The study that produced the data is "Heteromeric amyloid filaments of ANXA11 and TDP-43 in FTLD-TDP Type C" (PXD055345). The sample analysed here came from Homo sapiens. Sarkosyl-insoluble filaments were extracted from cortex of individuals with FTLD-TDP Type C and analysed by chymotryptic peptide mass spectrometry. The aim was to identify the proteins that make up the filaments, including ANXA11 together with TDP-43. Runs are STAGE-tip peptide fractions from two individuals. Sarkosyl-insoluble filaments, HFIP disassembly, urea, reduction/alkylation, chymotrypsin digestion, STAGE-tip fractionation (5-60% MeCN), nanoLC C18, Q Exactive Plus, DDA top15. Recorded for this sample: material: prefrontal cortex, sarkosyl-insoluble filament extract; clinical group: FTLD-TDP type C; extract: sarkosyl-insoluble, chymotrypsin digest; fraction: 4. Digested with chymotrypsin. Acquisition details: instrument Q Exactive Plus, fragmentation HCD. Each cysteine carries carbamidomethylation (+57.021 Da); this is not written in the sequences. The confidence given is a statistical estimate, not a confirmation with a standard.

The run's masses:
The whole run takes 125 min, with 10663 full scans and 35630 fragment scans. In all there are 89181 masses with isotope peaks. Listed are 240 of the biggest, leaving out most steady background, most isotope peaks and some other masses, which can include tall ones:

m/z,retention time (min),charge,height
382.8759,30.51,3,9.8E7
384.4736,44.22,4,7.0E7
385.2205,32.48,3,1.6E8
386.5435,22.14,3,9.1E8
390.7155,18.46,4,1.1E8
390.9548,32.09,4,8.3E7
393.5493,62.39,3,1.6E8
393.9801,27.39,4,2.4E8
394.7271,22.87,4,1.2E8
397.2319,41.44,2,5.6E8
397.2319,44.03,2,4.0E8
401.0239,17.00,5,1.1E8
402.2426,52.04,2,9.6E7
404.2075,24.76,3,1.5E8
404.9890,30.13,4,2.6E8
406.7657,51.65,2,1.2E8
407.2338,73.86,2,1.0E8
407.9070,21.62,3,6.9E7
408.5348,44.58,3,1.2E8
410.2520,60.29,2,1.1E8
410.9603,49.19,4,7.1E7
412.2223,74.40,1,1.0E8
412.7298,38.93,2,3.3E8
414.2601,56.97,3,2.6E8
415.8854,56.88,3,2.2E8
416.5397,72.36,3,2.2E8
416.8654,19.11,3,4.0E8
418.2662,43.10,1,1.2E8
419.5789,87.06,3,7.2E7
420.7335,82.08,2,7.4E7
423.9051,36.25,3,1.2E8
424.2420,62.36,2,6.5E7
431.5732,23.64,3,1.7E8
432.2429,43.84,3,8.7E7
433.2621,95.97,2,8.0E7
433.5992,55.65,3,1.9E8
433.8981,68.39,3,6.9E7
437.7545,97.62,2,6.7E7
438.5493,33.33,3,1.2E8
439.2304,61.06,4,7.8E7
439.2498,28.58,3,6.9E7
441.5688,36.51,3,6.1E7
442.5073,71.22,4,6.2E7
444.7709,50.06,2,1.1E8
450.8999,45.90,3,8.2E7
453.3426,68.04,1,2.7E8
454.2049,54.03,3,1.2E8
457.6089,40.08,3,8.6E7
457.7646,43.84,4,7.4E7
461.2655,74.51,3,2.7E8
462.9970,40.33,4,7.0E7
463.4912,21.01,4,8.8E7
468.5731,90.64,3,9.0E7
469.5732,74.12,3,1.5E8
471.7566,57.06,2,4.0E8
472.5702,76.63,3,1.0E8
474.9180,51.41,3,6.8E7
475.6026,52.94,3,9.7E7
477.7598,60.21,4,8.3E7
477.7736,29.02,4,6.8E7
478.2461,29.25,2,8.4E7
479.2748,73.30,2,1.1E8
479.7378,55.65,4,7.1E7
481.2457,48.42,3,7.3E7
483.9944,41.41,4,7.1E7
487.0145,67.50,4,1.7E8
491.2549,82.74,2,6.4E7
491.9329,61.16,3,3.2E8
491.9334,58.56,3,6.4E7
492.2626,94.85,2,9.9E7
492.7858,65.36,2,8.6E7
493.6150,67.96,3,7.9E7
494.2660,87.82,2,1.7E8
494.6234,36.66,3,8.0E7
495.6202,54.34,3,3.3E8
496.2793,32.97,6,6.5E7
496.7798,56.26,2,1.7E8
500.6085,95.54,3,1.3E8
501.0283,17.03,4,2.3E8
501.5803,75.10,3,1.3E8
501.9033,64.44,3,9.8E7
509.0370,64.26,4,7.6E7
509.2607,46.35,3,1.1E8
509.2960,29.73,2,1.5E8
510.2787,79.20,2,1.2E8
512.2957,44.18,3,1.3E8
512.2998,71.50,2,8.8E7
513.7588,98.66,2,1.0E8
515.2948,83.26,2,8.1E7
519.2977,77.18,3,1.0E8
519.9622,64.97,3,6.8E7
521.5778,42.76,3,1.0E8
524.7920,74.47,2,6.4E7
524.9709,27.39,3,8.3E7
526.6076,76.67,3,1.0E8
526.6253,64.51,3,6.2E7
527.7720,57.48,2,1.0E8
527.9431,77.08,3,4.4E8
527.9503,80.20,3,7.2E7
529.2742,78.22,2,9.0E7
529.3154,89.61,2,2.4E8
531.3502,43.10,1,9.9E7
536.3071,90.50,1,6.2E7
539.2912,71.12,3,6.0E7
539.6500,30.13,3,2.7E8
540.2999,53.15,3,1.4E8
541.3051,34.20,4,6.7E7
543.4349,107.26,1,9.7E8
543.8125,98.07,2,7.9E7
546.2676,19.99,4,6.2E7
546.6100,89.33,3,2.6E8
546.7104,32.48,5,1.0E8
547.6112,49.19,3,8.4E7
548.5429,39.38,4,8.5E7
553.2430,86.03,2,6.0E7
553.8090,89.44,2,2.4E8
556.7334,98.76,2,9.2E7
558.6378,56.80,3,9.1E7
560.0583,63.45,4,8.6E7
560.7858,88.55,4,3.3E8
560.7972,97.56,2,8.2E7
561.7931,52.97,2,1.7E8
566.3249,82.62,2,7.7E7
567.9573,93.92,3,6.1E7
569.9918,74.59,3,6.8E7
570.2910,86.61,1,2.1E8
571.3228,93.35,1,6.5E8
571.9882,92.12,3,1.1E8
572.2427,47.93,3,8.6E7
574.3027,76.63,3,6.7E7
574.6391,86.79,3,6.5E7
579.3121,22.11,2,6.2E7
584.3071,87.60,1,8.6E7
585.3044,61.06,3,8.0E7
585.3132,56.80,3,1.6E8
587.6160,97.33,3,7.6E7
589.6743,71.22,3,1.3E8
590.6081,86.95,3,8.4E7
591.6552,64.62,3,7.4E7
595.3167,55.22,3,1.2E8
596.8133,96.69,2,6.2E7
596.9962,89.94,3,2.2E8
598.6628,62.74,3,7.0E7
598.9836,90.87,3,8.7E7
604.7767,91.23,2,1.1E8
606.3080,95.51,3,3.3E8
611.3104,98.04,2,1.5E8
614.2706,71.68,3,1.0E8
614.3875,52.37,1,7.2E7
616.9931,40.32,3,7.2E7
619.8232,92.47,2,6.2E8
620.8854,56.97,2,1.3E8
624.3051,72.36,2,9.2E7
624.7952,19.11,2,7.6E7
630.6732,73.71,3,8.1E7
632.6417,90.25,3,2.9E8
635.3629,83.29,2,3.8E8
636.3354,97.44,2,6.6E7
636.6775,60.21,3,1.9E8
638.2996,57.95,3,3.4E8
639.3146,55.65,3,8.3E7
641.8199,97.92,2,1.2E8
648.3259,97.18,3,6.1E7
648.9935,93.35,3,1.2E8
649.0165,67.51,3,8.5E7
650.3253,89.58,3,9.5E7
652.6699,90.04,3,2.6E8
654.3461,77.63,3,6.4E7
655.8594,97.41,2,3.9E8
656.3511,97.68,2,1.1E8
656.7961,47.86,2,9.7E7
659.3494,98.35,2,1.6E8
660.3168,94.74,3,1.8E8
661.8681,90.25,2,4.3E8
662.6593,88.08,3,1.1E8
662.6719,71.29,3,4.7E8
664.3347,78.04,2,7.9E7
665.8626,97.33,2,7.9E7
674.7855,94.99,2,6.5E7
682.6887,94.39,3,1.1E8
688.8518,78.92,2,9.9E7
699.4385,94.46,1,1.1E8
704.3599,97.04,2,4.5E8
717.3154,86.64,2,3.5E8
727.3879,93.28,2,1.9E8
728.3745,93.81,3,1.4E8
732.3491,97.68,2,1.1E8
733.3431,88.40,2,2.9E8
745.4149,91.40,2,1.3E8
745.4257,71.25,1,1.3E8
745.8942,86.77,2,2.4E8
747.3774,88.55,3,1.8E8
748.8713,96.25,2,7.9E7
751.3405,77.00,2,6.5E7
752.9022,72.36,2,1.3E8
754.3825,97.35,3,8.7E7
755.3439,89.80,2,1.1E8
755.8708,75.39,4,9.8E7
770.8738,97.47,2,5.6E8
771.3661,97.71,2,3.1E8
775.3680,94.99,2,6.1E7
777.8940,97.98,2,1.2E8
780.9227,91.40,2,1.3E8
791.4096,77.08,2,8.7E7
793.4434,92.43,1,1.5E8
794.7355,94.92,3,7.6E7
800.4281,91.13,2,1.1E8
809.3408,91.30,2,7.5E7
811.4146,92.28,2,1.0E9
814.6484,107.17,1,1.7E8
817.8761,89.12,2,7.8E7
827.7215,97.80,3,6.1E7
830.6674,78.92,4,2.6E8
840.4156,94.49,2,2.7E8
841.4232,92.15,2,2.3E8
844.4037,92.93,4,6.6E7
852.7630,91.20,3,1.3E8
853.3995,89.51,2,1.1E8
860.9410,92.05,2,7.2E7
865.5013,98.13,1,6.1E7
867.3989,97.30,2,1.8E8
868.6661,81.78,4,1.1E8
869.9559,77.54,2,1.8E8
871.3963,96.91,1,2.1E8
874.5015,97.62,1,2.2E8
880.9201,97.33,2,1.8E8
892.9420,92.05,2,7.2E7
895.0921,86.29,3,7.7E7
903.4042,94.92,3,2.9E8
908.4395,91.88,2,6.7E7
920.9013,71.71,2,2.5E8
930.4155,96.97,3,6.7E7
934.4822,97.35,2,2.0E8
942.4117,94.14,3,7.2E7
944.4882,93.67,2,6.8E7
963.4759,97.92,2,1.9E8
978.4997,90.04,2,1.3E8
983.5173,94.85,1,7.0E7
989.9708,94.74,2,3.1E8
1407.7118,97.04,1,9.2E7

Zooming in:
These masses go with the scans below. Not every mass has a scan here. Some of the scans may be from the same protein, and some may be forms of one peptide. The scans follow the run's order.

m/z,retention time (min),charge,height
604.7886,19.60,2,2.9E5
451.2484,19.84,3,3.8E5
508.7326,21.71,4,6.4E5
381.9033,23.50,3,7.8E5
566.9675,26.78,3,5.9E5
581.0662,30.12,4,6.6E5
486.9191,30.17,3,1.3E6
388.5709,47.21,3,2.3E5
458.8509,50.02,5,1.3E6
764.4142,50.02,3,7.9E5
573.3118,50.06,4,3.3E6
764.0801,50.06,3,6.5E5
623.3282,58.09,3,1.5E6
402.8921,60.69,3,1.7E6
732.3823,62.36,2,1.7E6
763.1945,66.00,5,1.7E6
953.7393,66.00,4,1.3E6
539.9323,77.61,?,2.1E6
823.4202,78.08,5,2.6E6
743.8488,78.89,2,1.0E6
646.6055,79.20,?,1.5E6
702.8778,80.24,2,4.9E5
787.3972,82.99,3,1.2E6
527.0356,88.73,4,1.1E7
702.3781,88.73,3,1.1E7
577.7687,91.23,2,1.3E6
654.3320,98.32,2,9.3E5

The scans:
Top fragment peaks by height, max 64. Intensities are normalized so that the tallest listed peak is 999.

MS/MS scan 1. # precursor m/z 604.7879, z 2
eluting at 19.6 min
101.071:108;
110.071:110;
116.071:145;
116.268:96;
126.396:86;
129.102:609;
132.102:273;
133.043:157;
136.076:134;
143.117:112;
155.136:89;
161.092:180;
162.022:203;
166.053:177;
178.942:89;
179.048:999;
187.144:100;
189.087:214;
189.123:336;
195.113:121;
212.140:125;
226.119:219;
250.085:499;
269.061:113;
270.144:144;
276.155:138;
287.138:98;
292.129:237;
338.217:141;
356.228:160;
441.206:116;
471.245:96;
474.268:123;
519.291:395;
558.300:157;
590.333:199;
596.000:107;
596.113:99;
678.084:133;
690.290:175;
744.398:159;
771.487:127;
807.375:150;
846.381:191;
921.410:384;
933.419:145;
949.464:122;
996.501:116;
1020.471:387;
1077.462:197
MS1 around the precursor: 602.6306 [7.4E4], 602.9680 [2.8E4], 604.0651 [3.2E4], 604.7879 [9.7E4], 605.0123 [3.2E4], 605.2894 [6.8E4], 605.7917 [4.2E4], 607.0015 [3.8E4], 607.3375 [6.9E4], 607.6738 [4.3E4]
Likeliest peptide: STVNRQCSSGL, 0.99
Fragment annotation: y1+ +L 132.102, y2+ +G 189.123, y3+ +S 276.155, y7+ 807.375, y8+ +N 921.410, b2+ +ST 189.087, b5+ +VNR 558.300, b7+ +QC 846.381, b8+ +S 933.419, b10+ +SG 1077.462, b3-H2O+ 270.144, a2+ 161.092, imm Q 101.071, imm C(cam) 133.043

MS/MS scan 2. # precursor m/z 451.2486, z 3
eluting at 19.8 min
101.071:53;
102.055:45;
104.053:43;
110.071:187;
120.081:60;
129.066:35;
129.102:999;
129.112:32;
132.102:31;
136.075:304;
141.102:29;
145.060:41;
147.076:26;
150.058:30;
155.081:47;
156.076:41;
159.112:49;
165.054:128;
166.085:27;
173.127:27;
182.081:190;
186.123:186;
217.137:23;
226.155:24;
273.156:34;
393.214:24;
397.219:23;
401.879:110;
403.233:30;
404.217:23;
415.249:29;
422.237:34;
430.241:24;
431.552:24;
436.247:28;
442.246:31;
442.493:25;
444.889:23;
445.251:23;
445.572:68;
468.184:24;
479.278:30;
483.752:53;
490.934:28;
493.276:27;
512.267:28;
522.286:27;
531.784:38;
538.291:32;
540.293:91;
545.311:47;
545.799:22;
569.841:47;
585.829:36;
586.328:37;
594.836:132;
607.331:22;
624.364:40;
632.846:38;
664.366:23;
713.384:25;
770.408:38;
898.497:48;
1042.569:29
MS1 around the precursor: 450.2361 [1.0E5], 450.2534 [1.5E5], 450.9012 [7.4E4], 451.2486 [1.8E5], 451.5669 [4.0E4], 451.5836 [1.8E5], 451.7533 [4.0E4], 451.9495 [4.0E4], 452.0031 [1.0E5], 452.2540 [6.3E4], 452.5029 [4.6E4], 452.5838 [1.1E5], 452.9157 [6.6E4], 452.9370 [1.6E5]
Likeliest peptide: SGKITRDVGAGKY, 0.99
Fragment annotation: y1+ +Y 182.081, y9++ 483.752, y10++ +I 540.293, y11+++ +K 403.233, y12++ +G 632.846, y12+++ 422.237, b2+ +SG 145.060, b3+ +K 273.156, b10++ 493.276, b11+ +G 1042.569, b12++ +K 585.829, y2-NH3++ 147.076, y10-NH3++ 531.784, parent-H2O+++ 445.251, parent-NH3+++ 445.572, imm R 129.112, imm Y 136.075, b12++ isotope 586.328

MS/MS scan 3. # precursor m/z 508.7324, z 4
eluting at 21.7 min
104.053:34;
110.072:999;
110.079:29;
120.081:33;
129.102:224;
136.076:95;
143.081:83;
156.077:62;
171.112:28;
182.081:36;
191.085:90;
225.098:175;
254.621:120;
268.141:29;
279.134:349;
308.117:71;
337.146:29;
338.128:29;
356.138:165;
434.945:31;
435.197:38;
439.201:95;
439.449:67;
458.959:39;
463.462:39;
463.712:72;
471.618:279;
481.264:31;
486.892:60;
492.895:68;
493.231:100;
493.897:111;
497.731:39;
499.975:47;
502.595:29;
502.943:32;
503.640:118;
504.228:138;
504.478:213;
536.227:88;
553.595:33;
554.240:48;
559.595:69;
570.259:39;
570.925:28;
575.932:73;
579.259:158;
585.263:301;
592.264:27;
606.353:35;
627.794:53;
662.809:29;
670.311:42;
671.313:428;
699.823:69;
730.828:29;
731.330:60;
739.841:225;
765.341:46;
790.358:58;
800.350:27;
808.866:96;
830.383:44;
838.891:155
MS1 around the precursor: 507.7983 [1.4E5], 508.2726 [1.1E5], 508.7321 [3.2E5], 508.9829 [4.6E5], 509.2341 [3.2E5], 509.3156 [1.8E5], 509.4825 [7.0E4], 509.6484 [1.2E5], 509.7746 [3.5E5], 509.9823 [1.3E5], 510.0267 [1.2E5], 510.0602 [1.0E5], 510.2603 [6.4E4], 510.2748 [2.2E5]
Likeliest peptide: HSMPTHSSPRSRDYNPY, 0.99
Fragment annotation: y1+ +Y 182.081, y2+ +P 279.134, y10++ 627.794, y11++ +S 671.313, y12++ +H 739.841, y13++ +T 790.358, y14++ +P 838.891, y14+++ 559.595, b2+ +HS 225.098, b3+ +M 356.138, b5+ +PT 554.240, b13+++ 492.895, b15+++ +YN 585.263, y12-H2O++ 730.828, y12-NH3++ 731.330, y14-NH3++ 830.383, b3-H2O+ 338.128, b5-H2O+ 536.227, b6-H2O++ 337.146, parent-H2O++++ 504.228, parent-NH3++++ 504.478, int(RDY) 435.197, imm M 104.053, imm H 110.072, imm Y 136.076, b13+++ isotope 493.231

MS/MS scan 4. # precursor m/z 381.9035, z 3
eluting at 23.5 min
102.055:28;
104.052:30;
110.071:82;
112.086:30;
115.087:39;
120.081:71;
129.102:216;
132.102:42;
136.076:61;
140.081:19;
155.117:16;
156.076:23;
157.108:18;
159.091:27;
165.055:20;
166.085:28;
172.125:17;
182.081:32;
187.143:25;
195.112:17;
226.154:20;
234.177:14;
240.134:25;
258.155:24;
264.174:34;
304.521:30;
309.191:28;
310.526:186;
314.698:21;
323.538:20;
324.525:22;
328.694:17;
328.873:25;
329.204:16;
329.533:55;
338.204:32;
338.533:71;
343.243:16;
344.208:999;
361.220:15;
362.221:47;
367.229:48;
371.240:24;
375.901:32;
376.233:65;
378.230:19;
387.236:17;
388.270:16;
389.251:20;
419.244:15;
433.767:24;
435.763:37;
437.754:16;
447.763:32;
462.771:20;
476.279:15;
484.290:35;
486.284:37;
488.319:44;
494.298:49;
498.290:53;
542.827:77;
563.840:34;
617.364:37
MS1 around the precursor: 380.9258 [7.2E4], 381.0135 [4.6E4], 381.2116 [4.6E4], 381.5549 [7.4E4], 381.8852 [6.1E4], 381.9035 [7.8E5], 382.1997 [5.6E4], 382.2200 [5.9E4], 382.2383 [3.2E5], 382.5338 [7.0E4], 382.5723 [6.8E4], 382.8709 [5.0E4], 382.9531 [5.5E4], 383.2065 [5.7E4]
Likeliest peptide: RTIREVRTL, 0.99
Fragment annotation: y1+ +L 132.102, y3+ +RT 389.251, y4+ +V 488.319, y5+ +E 617.364, y6++ +R 387.236, y8++ +TI 494.298, b2+ +RT 258.155, b3+ +I 371.240, b4++ +R 264.174, b5++ +E 328.694, b6++ +V 378.230, b7-NH3++ 447.763, b8-NH3++ 498.290, a3+ 343.243, parent-H2O+++ 375.901, parent-NH3+++ 376.233, imm E 102.055, imm R-NH3 112.086

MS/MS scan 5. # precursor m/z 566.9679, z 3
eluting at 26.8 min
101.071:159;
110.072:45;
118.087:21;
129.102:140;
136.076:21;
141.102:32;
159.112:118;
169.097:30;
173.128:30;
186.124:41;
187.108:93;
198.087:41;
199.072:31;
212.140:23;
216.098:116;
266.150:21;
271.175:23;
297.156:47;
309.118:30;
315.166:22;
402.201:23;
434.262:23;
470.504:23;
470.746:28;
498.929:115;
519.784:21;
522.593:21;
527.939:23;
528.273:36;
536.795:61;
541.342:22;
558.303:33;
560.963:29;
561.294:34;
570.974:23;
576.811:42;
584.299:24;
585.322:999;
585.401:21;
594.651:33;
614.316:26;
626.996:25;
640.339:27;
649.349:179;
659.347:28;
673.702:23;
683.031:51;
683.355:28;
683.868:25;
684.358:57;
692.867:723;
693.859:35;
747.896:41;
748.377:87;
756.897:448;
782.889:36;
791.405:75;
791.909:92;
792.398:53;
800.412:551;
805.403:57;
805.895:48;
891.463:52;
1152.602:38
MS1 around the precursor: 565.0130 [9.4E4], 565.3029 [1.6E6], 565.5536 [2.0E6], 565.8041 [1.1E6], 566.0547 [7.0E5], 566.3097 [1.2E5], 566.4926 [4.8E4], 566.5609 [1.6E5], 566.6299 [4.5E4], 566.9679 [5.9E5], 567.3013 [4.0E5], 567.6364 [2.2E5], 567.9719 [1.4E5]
Likeliest peptide: VSQSQPGSRSGSPGRVL, 0.90
Fragment annotation: y5+ 541.342, y5++ 271.175, y11++ 536.795, y12++ +P 585.322, y13++ +Q 649.349, y14++ +S 692.867, y15++ +Q 756.897, y16++ +S 800.412, b2+ +VS 187.108, b3+ +Q 315.166, b4+ +S 402.201, y12-NH3+ 1152.602, y12-NH3++ 576.811, y13-H2O++ 640.339, y14-H2O++ 683.868, y14-NH3++ 684.358, y15-H2O++ 747.896, y15-NH3++ 748.377, y16-H2O++ 791.405, b2-H2O+ 169.097, b3-H2O+ 297.156, a2+ 159.112, parent-H2O+++ 560.963, parent-NH3+++ 561.294, int(SQ-H2O) 198.087, int(SQ) 216.098, imm Q 101.071, y16-H2O++ isotope 791.909

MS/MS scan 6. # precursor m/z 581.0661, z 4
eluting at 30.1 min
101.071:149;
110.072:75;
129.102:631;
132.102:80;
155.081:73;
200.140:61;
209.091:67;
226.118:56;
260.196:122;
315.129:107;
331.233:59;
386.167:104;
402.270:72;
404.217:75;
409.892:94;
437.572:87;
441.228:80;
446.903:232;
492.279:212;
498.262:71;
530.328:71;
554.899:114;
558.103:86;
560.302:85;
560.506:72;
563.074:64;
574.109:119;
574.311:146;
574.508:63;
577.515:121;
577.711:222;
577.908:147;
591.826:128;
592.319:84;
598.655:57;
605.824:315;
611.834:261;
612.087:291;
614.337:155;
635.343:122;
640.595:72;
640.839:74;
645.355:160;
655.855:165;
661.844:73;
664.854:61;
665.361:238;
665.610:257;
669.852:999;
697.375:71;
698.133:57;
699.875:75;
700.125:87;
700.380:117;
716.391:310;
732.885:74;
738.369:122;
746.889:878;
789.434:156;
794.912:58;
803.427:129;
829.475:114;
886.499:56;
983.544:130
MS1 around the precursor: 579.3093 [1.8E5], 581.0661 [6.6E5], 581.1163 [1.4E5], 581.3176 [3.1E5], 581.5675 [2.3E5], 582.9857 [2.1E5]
Likeliest peptide: KTRSSRHTQGAQPGLADQAAKL, 0.98
Fragment annotation: y1+ +L 132.102, y2+ +K 260.196, y3+ +A 331.233, y4+ +A 402.270, y5+ +Q 530.328, y6+ +D 645.355, y7+ +A 716.391, y8+ +L 829.475, y9+ +G 886.499, y10+ +P 983.544, y10++ 492.279, y12++ +AQ 591.826, b11++ 605.824, b11+++ 404.217, b12++ +Q 669.852, b12+++ 446.903, b14++ +PG 746.889, b14+++ 498.262, b15++ +L 803.427, b14-NH3++ 738.369, b15-NH3++ 794.912, int(PG) 155.081, int(AK) 200.140, int(QP) 226.118, int(ADQ) 315.129, int(ADQA) 386.167, imm Q 101.071, imm H 110.072

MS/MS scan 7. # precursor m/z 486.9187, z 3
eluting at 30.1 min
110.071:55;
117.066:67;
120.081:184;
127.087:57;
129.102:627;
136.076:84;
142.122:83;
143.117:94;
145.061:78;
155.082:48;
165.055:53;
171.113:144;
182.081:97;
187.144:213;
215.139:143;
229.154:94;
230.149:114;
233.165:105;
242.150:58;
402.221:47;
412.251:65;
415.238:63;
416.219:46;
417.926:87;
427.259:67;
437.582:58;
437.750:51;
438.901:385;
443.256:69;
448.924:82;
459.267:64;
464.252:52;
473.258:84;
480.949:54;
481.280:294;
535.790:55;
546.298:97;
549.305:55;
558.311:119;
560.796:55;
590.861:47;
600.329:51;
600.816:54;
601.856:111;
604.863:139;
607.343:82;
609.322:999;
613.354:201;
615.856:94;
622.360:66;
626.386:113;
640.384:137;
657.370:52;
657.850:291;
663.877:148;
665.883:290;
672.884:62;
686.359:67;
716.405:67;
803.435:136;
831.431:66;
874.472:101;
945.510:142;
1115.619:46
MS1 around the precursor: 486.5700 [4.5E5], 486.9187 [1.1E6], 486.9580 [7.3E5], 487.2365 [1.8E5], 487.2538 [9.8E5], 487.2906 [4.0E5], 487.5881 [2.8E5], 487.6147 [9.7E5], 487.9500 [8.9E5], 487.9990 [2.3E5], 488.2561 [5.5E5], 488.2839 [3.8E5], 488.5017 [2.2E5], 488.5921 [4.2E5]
Likeliest peptide: SGPPSRGSPVRQSF, 0.90
Fragment annotation: y10++ 560.796, y11++ +P 609.322, y12++ +P 657.850, y12+++ 438.901, y13++ +G 686.359, b2+ +SG 145.061, a2+ 117.066, imm F 120.081

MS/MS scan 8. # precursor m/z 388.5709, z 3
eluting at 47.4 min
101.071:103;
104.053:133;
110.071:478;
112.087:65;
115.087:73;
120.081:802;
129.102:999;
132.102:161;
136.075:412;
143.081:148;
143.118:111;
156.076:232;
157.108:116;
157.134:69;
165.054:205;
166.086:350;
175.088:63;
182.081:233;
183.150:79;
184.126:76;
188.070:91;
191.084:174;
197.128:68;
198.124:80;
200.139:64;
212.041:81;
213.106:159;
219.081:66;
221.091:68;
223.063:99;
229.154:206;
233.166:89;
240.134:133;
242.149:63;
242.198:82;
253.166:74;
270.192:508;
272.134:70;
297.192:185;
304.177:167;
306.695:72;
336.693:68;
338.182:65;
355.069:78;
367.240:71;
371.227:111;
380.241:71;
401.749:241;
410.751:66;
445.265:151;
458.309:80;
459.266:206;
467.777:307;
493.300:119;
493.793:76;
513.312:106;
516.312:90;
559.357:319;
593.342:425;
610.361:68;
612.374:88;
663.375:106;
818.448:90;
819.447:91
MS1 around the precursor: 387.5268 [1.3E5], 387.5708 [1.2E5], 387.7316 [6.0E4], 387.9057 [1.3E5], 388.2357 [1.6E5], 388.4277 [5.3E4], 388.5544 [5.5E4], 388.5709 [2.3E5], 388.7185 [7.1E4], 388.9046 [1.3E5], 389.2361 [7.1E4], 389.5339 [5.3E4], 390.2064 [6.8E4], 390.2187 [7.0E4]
Likeliest peptide: RLPPEKVNPL as its M+1 isotope, 0.99
Fragment annotation: y1+ +L 132.102, y2+ +P 229.154, b2+ +RL 270.192, b3+ +P 367.240, b3++ 184.126, b5+ +PE 593.342, b7++ +KV 410.751, b8++ +N 467.777, b2-NH3+ 253.166, b7-H2O++ 401.749, b8-NH3++ 459.266, a2+ 242.198, imm R-NH3 112.087

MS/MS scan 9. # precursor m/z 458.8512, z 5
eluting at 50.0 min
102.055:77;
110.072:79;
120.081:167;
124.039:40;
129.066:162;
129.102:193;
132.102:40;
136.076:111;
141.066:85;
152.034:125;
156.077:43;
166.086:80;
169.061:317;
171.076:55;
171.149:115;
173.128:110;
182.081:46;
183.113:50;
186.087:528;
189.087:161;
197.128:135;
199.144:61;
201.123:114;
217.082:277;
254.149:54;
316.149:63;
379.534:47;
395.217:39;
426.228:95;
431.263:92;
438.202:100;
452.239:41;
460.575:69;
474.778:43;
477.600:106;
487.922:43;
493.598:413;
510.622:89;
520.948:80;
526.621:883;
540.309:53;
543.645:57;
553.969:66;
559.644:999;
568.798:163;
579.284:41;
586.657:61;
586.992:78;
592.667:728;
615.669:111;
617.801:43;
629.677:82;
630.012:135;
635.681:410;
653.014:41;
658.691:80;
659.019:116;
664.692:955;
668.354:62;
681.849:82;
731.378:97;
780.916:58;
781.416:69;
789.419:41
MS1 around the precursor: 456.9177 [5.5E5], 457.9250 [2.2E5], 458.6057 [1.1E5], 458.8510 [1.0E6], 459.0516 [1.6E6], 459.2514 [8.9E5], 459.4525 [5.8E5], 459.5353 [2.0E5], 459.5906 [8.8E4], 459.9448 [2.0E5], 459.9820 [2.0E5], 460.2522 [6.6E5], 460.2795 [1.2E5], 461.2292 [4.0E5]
Likeliest peptide: GQISEVVVVKDRETQRSRGF, 0.95
Fragment annotation: y1+ +F 166.086, y7++ 426.228, y9++ +RE 568.798, y9+++ 379.534, y11+++ +KD 460.575, y12+++ +V 493.598, y13+++ +V 526.621, y14+++ +V 559.644, y15+++ +V 592.667, y16+++ +E 635.681, y17+++ +S 664.692, b2+ +GQ 186.087, y10-NH3++ 617.801, y11-NH3++ 681.849, y12-NH3++ 731.378, y13-NH3++ 780.916, b2-NH3+ 169.061, int(VV-CO) 171.149, int(IS-CO) 173.128, int(IS-H2O) 183.113, int(SE-CO) 189.087, int(VV) 199.144, int(IS) 201.123, int(SE) 217.082, int(SEV) 316.149, imm E 102.055, imm F 120.081, y13-NH3++ isotope 781.416

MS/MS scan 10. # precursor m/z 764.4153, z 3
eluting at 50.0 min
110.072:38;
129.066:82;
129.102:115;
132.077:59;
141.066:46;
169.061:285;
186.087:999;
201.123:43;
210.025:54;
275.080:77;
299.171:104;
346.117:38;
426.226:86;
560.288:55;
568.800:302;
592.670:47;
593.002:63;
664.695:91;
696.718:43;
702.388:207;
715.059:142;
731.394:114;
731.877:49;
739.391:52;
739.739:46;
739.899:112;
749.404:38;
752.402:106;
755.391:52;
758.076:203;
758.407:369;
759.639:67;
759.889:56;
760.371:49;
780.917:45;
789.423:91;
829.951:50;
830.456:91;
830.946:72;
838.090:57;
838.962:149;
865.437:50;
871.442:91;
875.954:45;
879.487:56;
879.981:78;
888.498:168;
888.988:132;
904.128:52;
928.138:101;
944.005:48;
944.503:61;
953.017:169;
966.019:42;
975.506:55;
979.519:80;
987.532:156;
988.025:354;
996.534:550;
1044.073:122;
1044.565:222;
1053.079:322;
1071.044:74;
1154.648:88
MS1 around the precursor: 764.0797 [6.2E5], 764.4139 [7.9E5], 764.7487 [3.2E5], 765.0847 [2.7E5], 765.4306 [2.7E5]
Likeliest peptide: GQISEVVVVKDRETQRSRGF as its M+1 isotope, 0.90
Fragment annotation: y7++ 426.226, y9++ +RE 568.800, y12++ +VKD 739.899, y13++ +V 789.423, y14++ +V 838.962, y15++ +V 888.498, y16++ +E 953.017, y17++ +S 996.534, y17+++ 664.695, y18++ +I 1053.079, y18+++ 702.388, b2+ +GQ 186.087, b3+ +I 299.171, b11+ 1154.648, y9-NH3++ 560.288, y13-NH3++ 780.917, y14-H2O++ 829.951, y14-NH3++ 830.456, y15-H2O++ 879.487, y15-NH3++ 879.981, y16-H2O++ 944.005, y16-NH3++ 944.503, y17-H2O++ 987.532, y17-NH3++ 988.025, y18-H2O++ 1044.073, y18-NH3++ 1044.565, b2-NH3+ 169.061, parent-H2O+++ 758.076, parent-NH3+++ 758.407, int(IS) 201.123

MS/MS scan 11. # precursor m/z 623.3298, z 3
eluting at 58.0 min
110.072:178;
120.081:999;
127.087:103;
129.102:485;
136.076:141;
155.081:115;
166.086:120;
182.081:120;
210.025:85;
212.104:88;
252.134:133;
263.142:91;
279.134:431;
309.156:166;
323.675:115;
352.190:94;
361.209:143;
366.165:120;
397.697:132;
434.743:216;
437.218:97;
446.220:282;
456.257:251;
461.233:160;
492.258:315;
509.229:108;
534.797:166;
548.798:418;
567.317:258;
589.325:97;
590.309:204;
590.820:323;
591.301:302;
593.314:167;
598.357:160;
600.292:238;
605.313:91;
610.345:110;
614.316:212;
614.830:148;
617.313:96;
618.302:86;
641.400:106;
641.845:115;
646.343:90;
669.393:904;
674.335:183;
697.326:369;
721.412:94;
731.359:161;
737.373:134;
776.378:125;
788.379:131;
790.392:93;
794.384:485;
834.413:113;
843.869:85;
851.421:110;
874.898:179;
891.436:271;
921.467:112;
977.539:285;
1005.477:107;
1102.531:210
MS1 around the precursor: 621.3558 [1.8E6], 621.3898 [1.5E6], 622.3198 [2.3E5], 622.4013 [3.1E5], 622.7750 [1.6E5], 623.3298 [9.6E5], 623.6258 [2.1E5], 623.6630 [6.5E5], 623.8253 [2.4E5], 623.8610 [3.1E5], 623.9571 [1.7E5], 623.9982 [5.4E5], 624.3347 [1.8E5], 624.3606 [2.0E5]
Likeliest peptide: KLADVAAPPGGPPPPHSPY, 0.99
Fragment annotation: y1+ +Y 182.081, y2+ +P 279.134, y3+ +S 366.165, y6+ +PPH 697.326, y7+ +P 794.384, y7++ 397.697, y8+ +P 891.436, y8++ 446.220, y10+ +GG 1005.477, y11+ +P 1102.531, y12++ +P 600.292, b6+ 598.357, b7+ +A 669.393, b11+ 977.539, y7-H2O+ 776.378, y8-H2O++ 437.218, a7+ 641.400, int(PGG) 212.104, int(PPG) 252.134, int(PPGG) 309.156, imm H 110.072, imm Y 136.076

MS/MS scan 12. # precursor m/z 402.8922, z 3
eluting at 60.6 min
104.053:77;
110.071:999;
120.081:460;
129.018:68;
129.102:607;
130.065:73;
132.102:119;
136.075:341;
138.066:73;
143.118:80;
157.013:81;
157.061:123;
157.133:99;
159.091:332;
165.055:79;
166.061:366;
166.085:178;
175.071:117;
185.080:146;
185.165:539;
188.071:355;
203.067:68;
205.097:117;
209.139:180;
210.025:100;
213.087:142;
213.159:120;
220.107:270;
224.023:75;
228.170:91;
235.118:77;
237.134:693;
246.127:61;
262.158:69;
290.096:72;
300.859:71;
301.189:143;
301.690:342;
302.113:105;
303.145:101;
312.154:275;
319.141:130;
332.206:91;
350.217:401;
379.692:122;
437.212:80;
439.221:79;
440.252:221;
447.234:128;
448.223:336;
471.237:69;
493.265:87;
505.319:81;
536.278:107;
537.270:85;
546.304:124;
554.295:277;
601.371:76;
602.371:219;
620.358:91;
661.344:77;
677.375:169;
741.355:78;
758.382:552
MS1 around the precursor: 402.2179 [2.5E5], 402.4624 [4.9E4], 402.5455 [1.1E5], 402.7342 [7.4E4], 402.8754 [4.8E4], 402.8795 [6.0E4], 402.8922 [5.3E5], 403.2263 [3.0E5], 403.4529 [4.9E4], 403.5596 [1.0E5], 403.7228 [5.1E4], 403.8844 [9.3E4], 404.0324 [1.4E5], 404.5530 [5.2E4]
Likeliest peptide: VLVHPDVKNW, 0.99
Fragment annotation: y1+ +W 205.097, y2+ +N 319.141, y3+ +K 447.234, y4+ +V 546.304, y6+ +PD 758.382, y6++ 379.692, y7++ +H 448.223, y9++ +LV 554.295, b2+ +VL 213.159, y2-NH3+ 302.113, y6-NH3+ 741.355, y7-H2O++ 439.221, a2+ 185.165, int(PDV) 312.154, int(LVH) 350.217, int(PDVK) 440.252, imm H 110.071, imm W 159.091

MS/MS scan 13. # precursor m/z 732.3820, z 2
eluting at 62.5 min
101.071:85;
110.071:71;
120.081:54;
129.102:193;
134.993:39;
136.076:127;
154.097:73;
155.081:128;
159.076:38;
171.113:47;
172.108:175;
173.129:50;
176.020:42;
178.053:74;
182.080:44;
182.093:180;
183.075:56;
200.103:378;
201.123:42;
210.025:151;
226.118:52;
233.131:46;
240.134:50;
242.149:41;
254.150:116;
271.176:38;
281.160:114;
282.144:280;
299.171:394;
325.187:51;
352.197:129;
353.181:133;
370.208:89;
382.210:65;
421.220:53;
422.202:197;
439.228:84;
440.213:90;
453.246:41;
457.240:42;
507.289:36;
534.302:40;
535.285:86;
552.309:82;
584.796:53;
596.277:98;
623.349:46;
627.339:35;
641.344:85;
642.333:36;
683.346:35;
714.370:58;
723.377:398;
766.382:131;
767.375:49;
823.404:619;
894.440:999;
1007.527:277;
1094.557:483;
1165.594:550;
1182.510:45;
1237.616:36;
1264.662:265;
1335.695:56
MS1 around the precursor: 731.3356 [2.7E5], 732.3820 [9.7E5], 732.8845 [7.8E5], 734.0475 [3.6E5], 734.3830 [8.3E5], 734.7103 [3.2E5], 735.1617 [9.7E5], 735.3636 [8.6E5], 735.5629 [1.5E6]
Likeliest peptide: QAVASIAGGIRNGSY, 0.99
Fragment annotation: y1+ +Y 182.080, y5+ 596.277, y7+ +GI 766.382, y8+ +G 823.404, y9+ +A 894.440, y10+ +I 1007.527, y11+ +S 1094.557, y12+ +A 1165.594, y13+ +V 1264.662, y14+ +A 1335.695, b2+ +QA 200.103, b3+ +V 299.171, b4+ +A 370.208, b5+ +S 457.240, b2-H2O+ 182.093, b2-NH3+ 183.075, b3-H2O+ 281.160, b3-NH3+ 282.144, b4-H2O+ 352.197, b4-NH3+ 353.181, b5-H2O+ 439.228, b5-NH3+ 440.213, b6-H2O+ 552.309, b7-H2O+ 623.349, a1+ 101.071, a2+ 172.108, a3+ 271.176, parent-H2O++ 723.377, int(AS) 159.076, int(AV) 171.113, int(SI-CO) 173.129, int(SI) 201.123, int(AVA) 242.149, imm Y 136.076

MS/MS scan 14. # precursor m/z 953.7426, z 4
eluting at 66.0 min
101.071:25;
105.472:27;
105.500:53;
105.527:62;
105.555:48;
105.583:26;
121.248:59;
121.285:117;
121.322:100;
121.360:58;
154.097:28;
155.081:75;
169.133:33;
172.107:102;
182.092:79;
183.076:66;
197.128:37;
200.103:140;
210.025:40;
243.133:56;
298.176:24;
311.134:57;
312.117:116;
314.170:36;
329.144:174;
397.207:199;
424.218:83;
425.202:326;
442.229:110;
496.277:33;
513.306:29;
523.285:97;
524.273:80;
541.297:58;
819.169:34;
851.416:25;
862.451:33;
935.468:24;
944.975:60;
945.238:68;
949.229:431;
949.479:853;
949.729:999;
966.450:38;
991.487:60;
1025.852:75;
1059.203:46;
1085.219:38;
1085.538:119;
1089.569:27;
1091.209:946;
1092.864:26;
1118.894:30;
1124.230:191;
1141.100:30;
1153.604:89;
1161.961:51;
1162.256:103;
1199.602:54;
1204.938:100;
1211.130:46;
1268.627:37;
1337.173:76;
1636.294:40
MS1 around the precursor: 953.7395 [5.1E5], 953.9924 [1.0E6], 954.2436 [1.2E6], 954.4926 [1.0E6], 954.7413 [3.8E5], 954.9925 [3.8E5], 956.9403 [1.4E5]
Likeliest peptide: QAEIVPVTTTVHDDKGTKRSITVTQDEGIRPSTTM, 0.90
Fragment annotation: y8+ 862.451, y9+ +E 991.487, y20++ 1089.569, y21++ +K 1153.604, y22++ +D 1211.130, y23++ +D 1268.627, y24++ +H 1337.173, y28+++ 1025.852, y30+++ +PV 1091.209, y31+++ +V 1124.230, y32+++ +I 1161.961, y33+++ +E 1204.938, b2+ +QA 200.103, b3+ +E 329.144, b4+ +I 442.229, b5+ +V 541.297, b2-H2O+ 182.092, b2-NH3+ 183.076, b3-H2O+ 311.134, b3-NH3+ 312.117, b4-H2O+ 424.218, b4-NH3+ 425.202, b5-H2O+ 523.285, b5-NH3+ 524.273, a1+ 101.071, a2+ 172.107, a5+ 513.306, parent-H2O++++ 949.229, parent-NH3++++ 949.479, int(VP-CO) 169.133, int(VP) 197.128, int(EI) 243.133, int(PVT) 298.176, int(AEI) 314.170, parent-NH3++++ isotope 949.729

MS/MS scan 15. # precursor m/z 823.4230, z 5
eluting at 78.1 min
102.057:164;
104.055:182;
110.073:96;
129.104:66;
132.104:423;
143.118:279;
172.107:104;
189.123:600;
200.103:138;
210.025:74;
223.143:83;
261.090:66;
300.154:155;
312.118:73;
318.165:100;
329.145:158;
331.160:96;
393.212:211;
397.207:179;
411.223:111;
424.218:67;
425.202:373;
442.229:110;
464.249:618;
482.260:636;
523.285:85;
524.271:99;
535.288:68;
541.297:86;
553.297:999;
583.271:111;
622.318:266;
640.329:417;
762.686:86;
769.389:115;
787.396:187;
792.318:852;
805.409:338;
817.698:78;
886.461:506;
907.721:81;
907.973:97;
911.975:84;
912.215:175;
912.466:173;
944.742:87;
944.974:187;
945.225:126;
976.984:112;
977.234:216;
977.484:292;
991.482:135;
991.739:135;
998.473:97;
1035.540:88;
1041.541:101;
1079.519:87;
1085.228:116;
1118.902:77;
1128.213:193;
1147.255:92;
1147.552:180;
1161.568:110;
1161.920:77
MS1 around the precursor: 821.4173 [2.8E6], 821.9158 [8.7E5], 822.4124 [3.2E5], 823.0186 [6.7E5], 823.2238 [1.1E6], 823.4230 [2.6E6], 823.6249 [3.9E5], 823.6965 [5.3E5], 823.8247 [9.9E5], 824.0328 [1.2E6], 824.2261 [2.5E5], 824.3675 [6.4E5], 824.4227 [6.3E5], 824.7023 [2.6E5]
Likeliest peptide: QAEIVPVTTTVHDDKGTKRSITVTQDEGIRPSTTMEGL as its M+2 isotope, 0.40 or QAEIVPVTTTVHDDKGTKRSITVTQ[Deamidated]DEGIRPSTTMEGL as its M+1 isotope, 0.15
A deamidated peptide is hard to tell from a heavier isotope of the unmodified one.
Fragment annotation for the leading candidate: y1+ +L 132.104, y2+ +G 189.123, y3+ +E 318.165, y9+ 991.482, b2+ +QA 200.103, b3+ +E 329.145, b4+ +I 442.229, b5+ +V 541.297, y3-H2O+ 300.154, b3-NH3+ 312.118, b4-H2O+ 424.218, b4-NH3+ 425.202, b5-H2O+ 523.285, b5-NH3+ 524.271, a2+ 172.107, imm M 104.055, imm H 110.073

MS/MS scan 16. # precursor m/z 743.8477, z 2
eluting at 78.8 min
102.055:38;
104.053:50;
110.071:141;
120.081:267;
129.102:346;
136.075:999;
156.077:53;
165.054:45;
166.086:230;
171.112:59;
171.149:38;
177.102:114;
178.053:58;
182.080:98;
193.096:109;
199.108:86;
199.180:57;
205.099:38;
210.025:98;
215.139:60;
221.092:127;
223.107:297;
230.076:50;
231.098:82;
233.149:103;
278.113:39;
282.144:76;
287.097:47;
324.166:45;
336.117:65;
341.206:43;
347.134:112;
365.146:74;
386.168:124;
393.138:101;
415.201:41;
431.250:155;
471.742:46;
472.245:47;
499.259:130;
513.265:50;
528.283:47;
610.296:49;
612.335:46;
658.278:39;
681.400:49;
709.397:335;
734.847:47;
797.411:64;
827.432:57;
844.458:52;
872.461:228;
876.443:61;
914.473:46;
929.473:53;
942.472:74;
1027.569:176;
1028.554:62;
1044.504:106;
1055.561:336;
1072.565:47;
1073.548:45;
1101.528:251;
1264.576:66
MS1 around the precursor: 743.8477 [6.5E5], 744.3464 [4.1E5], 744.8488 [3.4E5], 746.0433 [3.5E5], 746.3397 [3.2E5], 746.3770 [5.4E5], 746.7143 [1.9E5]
Likeliest peptide: KAAGGGGPLYGDGYGF, 0.99
Fragment annotation: y1+ +F 166.086, y2+ +G 223.107, y3+ +Y 386.168, b7+ 499.259, b9+ +PL 709.397, b10+ +Y 872.461, b11+ +G 929.473, b12+ +D 1044.504, b13+ +G 1101.528, a9+ 681.400, a10+ 844.458, parent-H2O++ 734.847, int(YG-CO) 193.096, int(YG) 221.092, int(GDG) 230.076, int(GYG) 278.113, int(YGD) 336.117, int(YGDG) 393.138, imm F 120.081, imm Y 136.075

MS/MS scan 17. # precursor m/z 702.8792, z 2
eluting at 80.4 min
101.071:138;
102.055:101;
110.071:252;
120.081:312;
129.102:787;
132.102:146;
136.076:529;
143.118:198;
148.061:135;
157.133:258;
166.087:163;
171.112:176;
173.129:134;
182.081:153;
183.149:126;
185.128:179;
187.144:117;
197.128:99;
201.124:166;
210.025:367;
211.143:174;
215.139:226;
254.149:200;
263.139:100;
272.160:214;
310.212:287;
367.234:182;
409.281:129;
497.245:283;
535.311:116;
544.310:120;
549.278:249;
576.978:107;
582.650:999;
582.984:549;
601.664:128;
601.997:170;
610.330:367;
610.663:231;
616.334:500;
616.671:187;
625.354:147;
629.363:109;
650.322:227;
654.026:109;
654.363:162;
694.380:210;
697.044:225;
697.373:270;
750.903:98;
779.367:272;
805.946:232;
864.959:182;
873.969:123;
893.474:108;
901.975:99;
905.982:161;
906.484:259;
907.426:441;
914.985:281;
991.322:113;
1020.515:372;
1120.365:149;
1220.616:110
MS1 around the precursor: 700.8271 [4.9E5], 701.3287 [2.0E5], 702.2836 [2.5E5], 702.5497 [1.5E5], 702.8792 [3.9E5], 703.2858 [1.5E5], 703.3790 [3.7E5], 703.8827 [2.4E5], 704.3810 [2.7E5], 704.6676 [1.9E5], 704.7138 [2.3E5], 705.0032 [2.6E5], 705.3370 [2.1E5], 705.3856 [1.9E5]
Likeliest peptide: ALSLLQETPRNY, 0.99
Fragment annotation: y1+ +Y 182.081, y4+ +PRN 549.278, y5+ +T 650.322, y6+ +E 779.367, y7+ +Q 907.426, y8+ +L 1020.515, y10+ +SL 1220.616, b2+ +AL 185.128, b3+ +S 272.160, b3-H2O+ 254.149, b4-H2O+ 367.234, a2+ 157.133, imm Q 101.071, imm E 102.055, imm Y 136.076

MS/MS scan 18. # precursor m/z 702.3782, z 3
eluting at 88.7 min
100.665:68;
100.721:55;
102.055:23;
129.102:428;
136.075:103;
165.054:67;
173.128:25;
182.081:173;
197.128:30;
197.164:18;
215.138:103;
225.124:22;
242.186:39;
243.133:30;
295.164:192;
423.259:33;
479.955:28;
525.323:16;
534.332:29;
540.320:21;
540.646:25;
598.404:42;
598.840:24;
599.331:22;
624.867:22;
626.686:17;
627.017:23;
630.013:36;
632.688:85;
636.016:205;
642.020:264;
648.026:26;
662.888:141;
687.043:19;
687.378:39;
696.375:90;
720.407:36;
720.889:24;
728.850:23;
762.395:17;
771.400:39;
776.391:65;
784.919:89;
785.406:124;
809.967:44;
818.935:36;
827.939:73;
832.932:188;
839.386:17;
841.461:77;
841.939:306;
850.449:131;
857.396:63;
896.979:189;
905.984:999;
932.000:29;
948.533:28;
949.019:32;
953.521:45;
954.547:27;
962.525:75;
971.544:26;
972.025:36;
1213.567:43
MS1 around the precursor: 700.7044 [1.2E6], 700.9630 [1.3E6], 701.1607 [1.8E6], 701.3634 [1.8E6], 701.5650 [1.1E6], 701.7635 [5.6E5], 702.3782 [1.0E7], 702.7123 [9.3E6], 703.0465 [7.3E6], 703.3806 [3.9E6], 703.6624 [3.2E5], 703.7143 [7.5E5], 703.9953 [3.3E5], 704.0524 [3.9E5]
Likeliest peptide: ELEDVRDIQDRSIIKIY, 0.99
Fragment annotation: y1+ +Y 182.081, y2+ +I 295.164, y3+ +K 423.259, y10++ 624.867, y13++ +VRD 809.967, y15++ +ED 932.000, b2+ +EL 243.133, b7+ 857.396, b10+ +IQD 1213.567, b12++ +RS 728.850, b14++ +II 841.939, b15++ +K 905.984, b16++ +I 962.525, b2-H2O+ 225.124, b7-H2O+ 839.386, b13-H2O++ 776.391, b14-H2O++ 832.932, b15-H2O++ 896.979, b16-H2O++ 953.521, a1+ 102.055, a2+ 215.138, parent-H2O+++ 696.375, int(IK) 242.186, imm Y 136.075

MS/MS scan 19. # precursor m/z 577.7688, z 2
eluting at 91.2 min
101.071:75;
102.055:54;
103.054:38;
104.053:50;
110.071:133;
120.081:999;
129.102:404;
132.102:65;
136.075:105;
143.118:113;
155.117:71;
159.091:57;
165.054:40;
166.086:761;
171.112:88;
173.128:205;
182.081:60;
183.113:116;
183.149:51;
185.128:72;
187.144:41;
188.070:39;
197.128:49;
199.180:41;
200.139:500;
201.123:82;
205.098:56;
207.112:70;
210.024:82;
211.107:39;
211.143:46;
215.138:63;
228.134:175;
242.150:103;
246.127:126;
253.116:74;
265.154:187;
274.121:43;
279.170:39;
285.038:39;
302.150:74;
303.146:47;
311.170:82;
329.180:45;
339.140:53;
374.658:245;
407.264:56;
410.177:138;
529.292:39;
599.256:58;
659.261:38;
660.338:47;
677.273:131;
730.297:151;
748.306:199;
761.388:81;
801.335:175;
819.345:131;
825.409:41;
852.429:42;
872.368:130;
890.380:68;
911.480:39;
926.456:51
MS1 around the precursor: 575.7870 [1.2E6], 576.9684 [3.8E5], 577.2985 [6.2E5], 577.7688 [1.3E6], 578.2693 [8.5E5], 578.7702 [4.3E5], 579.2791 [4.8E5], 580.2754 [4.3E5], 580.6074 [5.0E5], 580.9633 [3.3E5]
Likeliest peptide: CIGTGMGAAAVF, 0.99
Fragment annotation: y1+ +F 166.086, y2+ +V 265.154, b2+ +CI 274.121, b7+ 677.273, b8+ +A 748.306, b9+ +A 819.345, b10+ +A 890.380, b7-H2O+ 659.261, b8-H2O+ 730.297, b9-H2O+ 801.335, b10-H2O+ 872.368, a2+ 246.127, a3+ 303.146, int(IG-CO) 143.118, int(IG) 171.112, int(AAV) 242.150, int(IGTG) 329.180, imm M 104.053, imm F 120.081

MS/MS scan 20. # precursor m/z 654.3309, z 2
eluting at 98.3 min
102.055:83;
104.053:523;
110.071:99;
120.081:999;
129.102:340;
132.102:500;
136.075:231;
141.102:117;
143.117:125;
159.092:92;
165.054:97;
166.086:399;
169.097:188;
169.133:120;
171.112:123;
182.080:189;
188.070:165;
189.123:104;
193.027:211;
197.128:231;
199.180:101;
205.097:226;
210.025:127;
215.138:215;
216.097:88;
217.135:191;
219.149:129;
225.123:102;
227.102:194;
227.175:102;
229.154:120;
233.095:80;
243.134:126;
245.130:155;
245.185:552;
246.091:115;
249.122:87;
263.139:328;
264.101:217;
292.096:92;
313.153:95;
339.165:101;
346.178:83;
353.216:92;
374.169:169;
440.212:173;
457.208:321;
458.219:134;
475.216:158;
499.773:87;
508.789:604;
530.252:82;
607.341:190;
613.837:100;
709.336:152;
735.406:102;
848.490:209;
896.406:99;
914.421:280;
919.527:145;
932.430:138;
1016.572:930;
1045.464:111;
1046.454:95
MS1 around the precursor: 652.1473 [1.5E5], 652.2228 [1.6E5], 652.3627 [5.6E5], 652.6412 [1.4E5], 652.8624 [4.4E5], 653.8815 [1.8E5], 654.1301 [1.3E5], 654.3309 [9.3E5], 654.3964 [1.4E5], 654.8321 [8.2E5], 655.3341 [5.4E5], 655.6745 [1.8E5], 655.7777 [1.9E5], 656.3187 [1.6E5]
Likeliest peptide: ELNTPEFTMLL, 0.98
Fragment annotation: y1+ +L 132.102, y2+ +L 245.185, b2+ +EL 243.134, b4+ +NT 458.219, b8+ 932.430, y2-H2O+ 227.175, b2-H2O+ 225.123, b3-H2O+ 339.165, b4-H2O+ 440.212, b8-H2O+ 914.421, b9-H2O+ 1045.464, b9-NH3+ 1046.454, a1+ 102.055, a2+ 215.138, int(TML) 346.178, int(PEF) 374.169, int(TPEF) 475.216, imm M 104.053, imm F 120.081

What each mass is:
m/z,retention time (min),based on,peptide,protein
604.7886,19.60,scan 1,STVNRQCSSGL,ACAA1
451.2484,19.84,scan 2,SGKITRDVGAGKY,TP53BP1
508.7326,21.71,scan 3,HSMPTHSSPRSRDYNPY,CLASP2
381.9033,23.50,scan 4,RTIREVRTL,TP53BP1
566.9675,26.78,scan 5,VSQSQPGSRSGSPGRVL,CLASP2
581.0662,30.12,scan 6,KTRSSRHTQGAQPGLADQAAKL,SRCIN1
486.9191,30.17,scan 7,SGPPSRGSPVRQSF,SRCIN1
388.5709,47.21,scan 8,RLPPEKVNPL as its M+1 isotope,ACAA1
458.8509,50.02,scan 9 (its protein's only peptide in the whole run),GQISEVVVVKDRETQRSRGF,CIRBP (rests on one peptide)
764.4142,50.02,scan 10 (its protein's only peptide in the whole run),GQISEVVVVKDRETQRSRGF as its M+1 isotope,CIRBP (rests on one peptide)
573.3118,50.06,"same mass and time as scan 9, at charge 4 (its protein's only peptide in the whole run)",GQISEVVVVKDRETQRSRGF,CIRBP (rests on one peptide)
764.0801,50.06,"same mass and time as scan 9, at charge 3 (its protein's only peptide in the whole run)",GQISEVVVVKDRETQRSRGF,CIRBP (rests on one peptide)
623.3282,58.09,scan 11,KLADVAAPPGGPPPPHSPY,SRCIN1
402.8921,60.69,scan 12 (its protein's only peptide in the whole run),VLVHPDVKNW,CRNKL1 (rests on one peptide)
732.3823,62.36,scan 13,QAVASIAGGIRNGSY,ACAA1
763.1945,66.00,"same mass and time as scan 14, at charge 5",QAEIVPVTTTVHDDKGTKRSITVTQDEGIRPSTTM,ACAA1
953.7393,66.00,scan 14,QAEIVPVTTTVHDDKGTKRSITVTQDEGIRPSTTM,ACAA1
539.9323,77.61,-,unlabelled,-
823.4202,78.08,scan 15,QAEIVPVTTTVHDDKGTKRSITVTQDEGIRPSTTMEGL as its M+2 isotope (only a guess),"ACAA1, if the peptide is right"
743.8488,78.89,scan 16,KAAGGGGPLYGDGYGF,SRCIN1
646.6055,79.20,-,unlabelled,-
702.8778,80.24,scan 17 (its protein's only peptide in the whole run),ALSLLQETPRNY,RNF31 (rests on one peptide)
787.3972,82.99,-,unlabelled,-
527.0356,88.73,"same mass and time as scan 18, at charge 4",ELEDVRDIQDRSIIKIY,SRCIN1
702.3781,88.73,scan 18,ELEDVRDIQDRSIIKIY,SRCIN1
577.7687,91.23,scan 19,CIGTGMGAAAVF,ACAA1
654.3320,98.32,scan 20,ELNTPEFTMLL,CLASP2 (or a close relative)

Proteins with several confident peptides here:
- Scans 1, 8, 13, 14 and 19: 5 peptides of 3-ketoacyl-CoA thiolase, peroxisomal (ACAA1, P09110). These scans cover residues 117-142, 220-254, 360-369 and 408-419 of its 424 residues. Scan 15 may belong here too.
- Scans 2 and 4: 2 peptides of TP53-binding protein 1 (TP53BP1, Q12888). These scans cover residues 1241-1249 and 1503-1515 of its 1972 residues.
- Scans 3, 5 and 20: 3 peptides of CLIP-associating protein 2 (CLASP2, O75122). These scans cover residues 452-468, 850-860 and 1006-1022 of its 1294 residues. 1 of the peptides could also come from a close relative.
- Scans 6, 7, 11, 16 and 18: 5 peptides of SRC kinase signaling inhibitor 1 (SRCIN1, Q9C0H9). These scans cover residues 115-136, 242-258, 453-468 and 477-509 of its 1183 residues.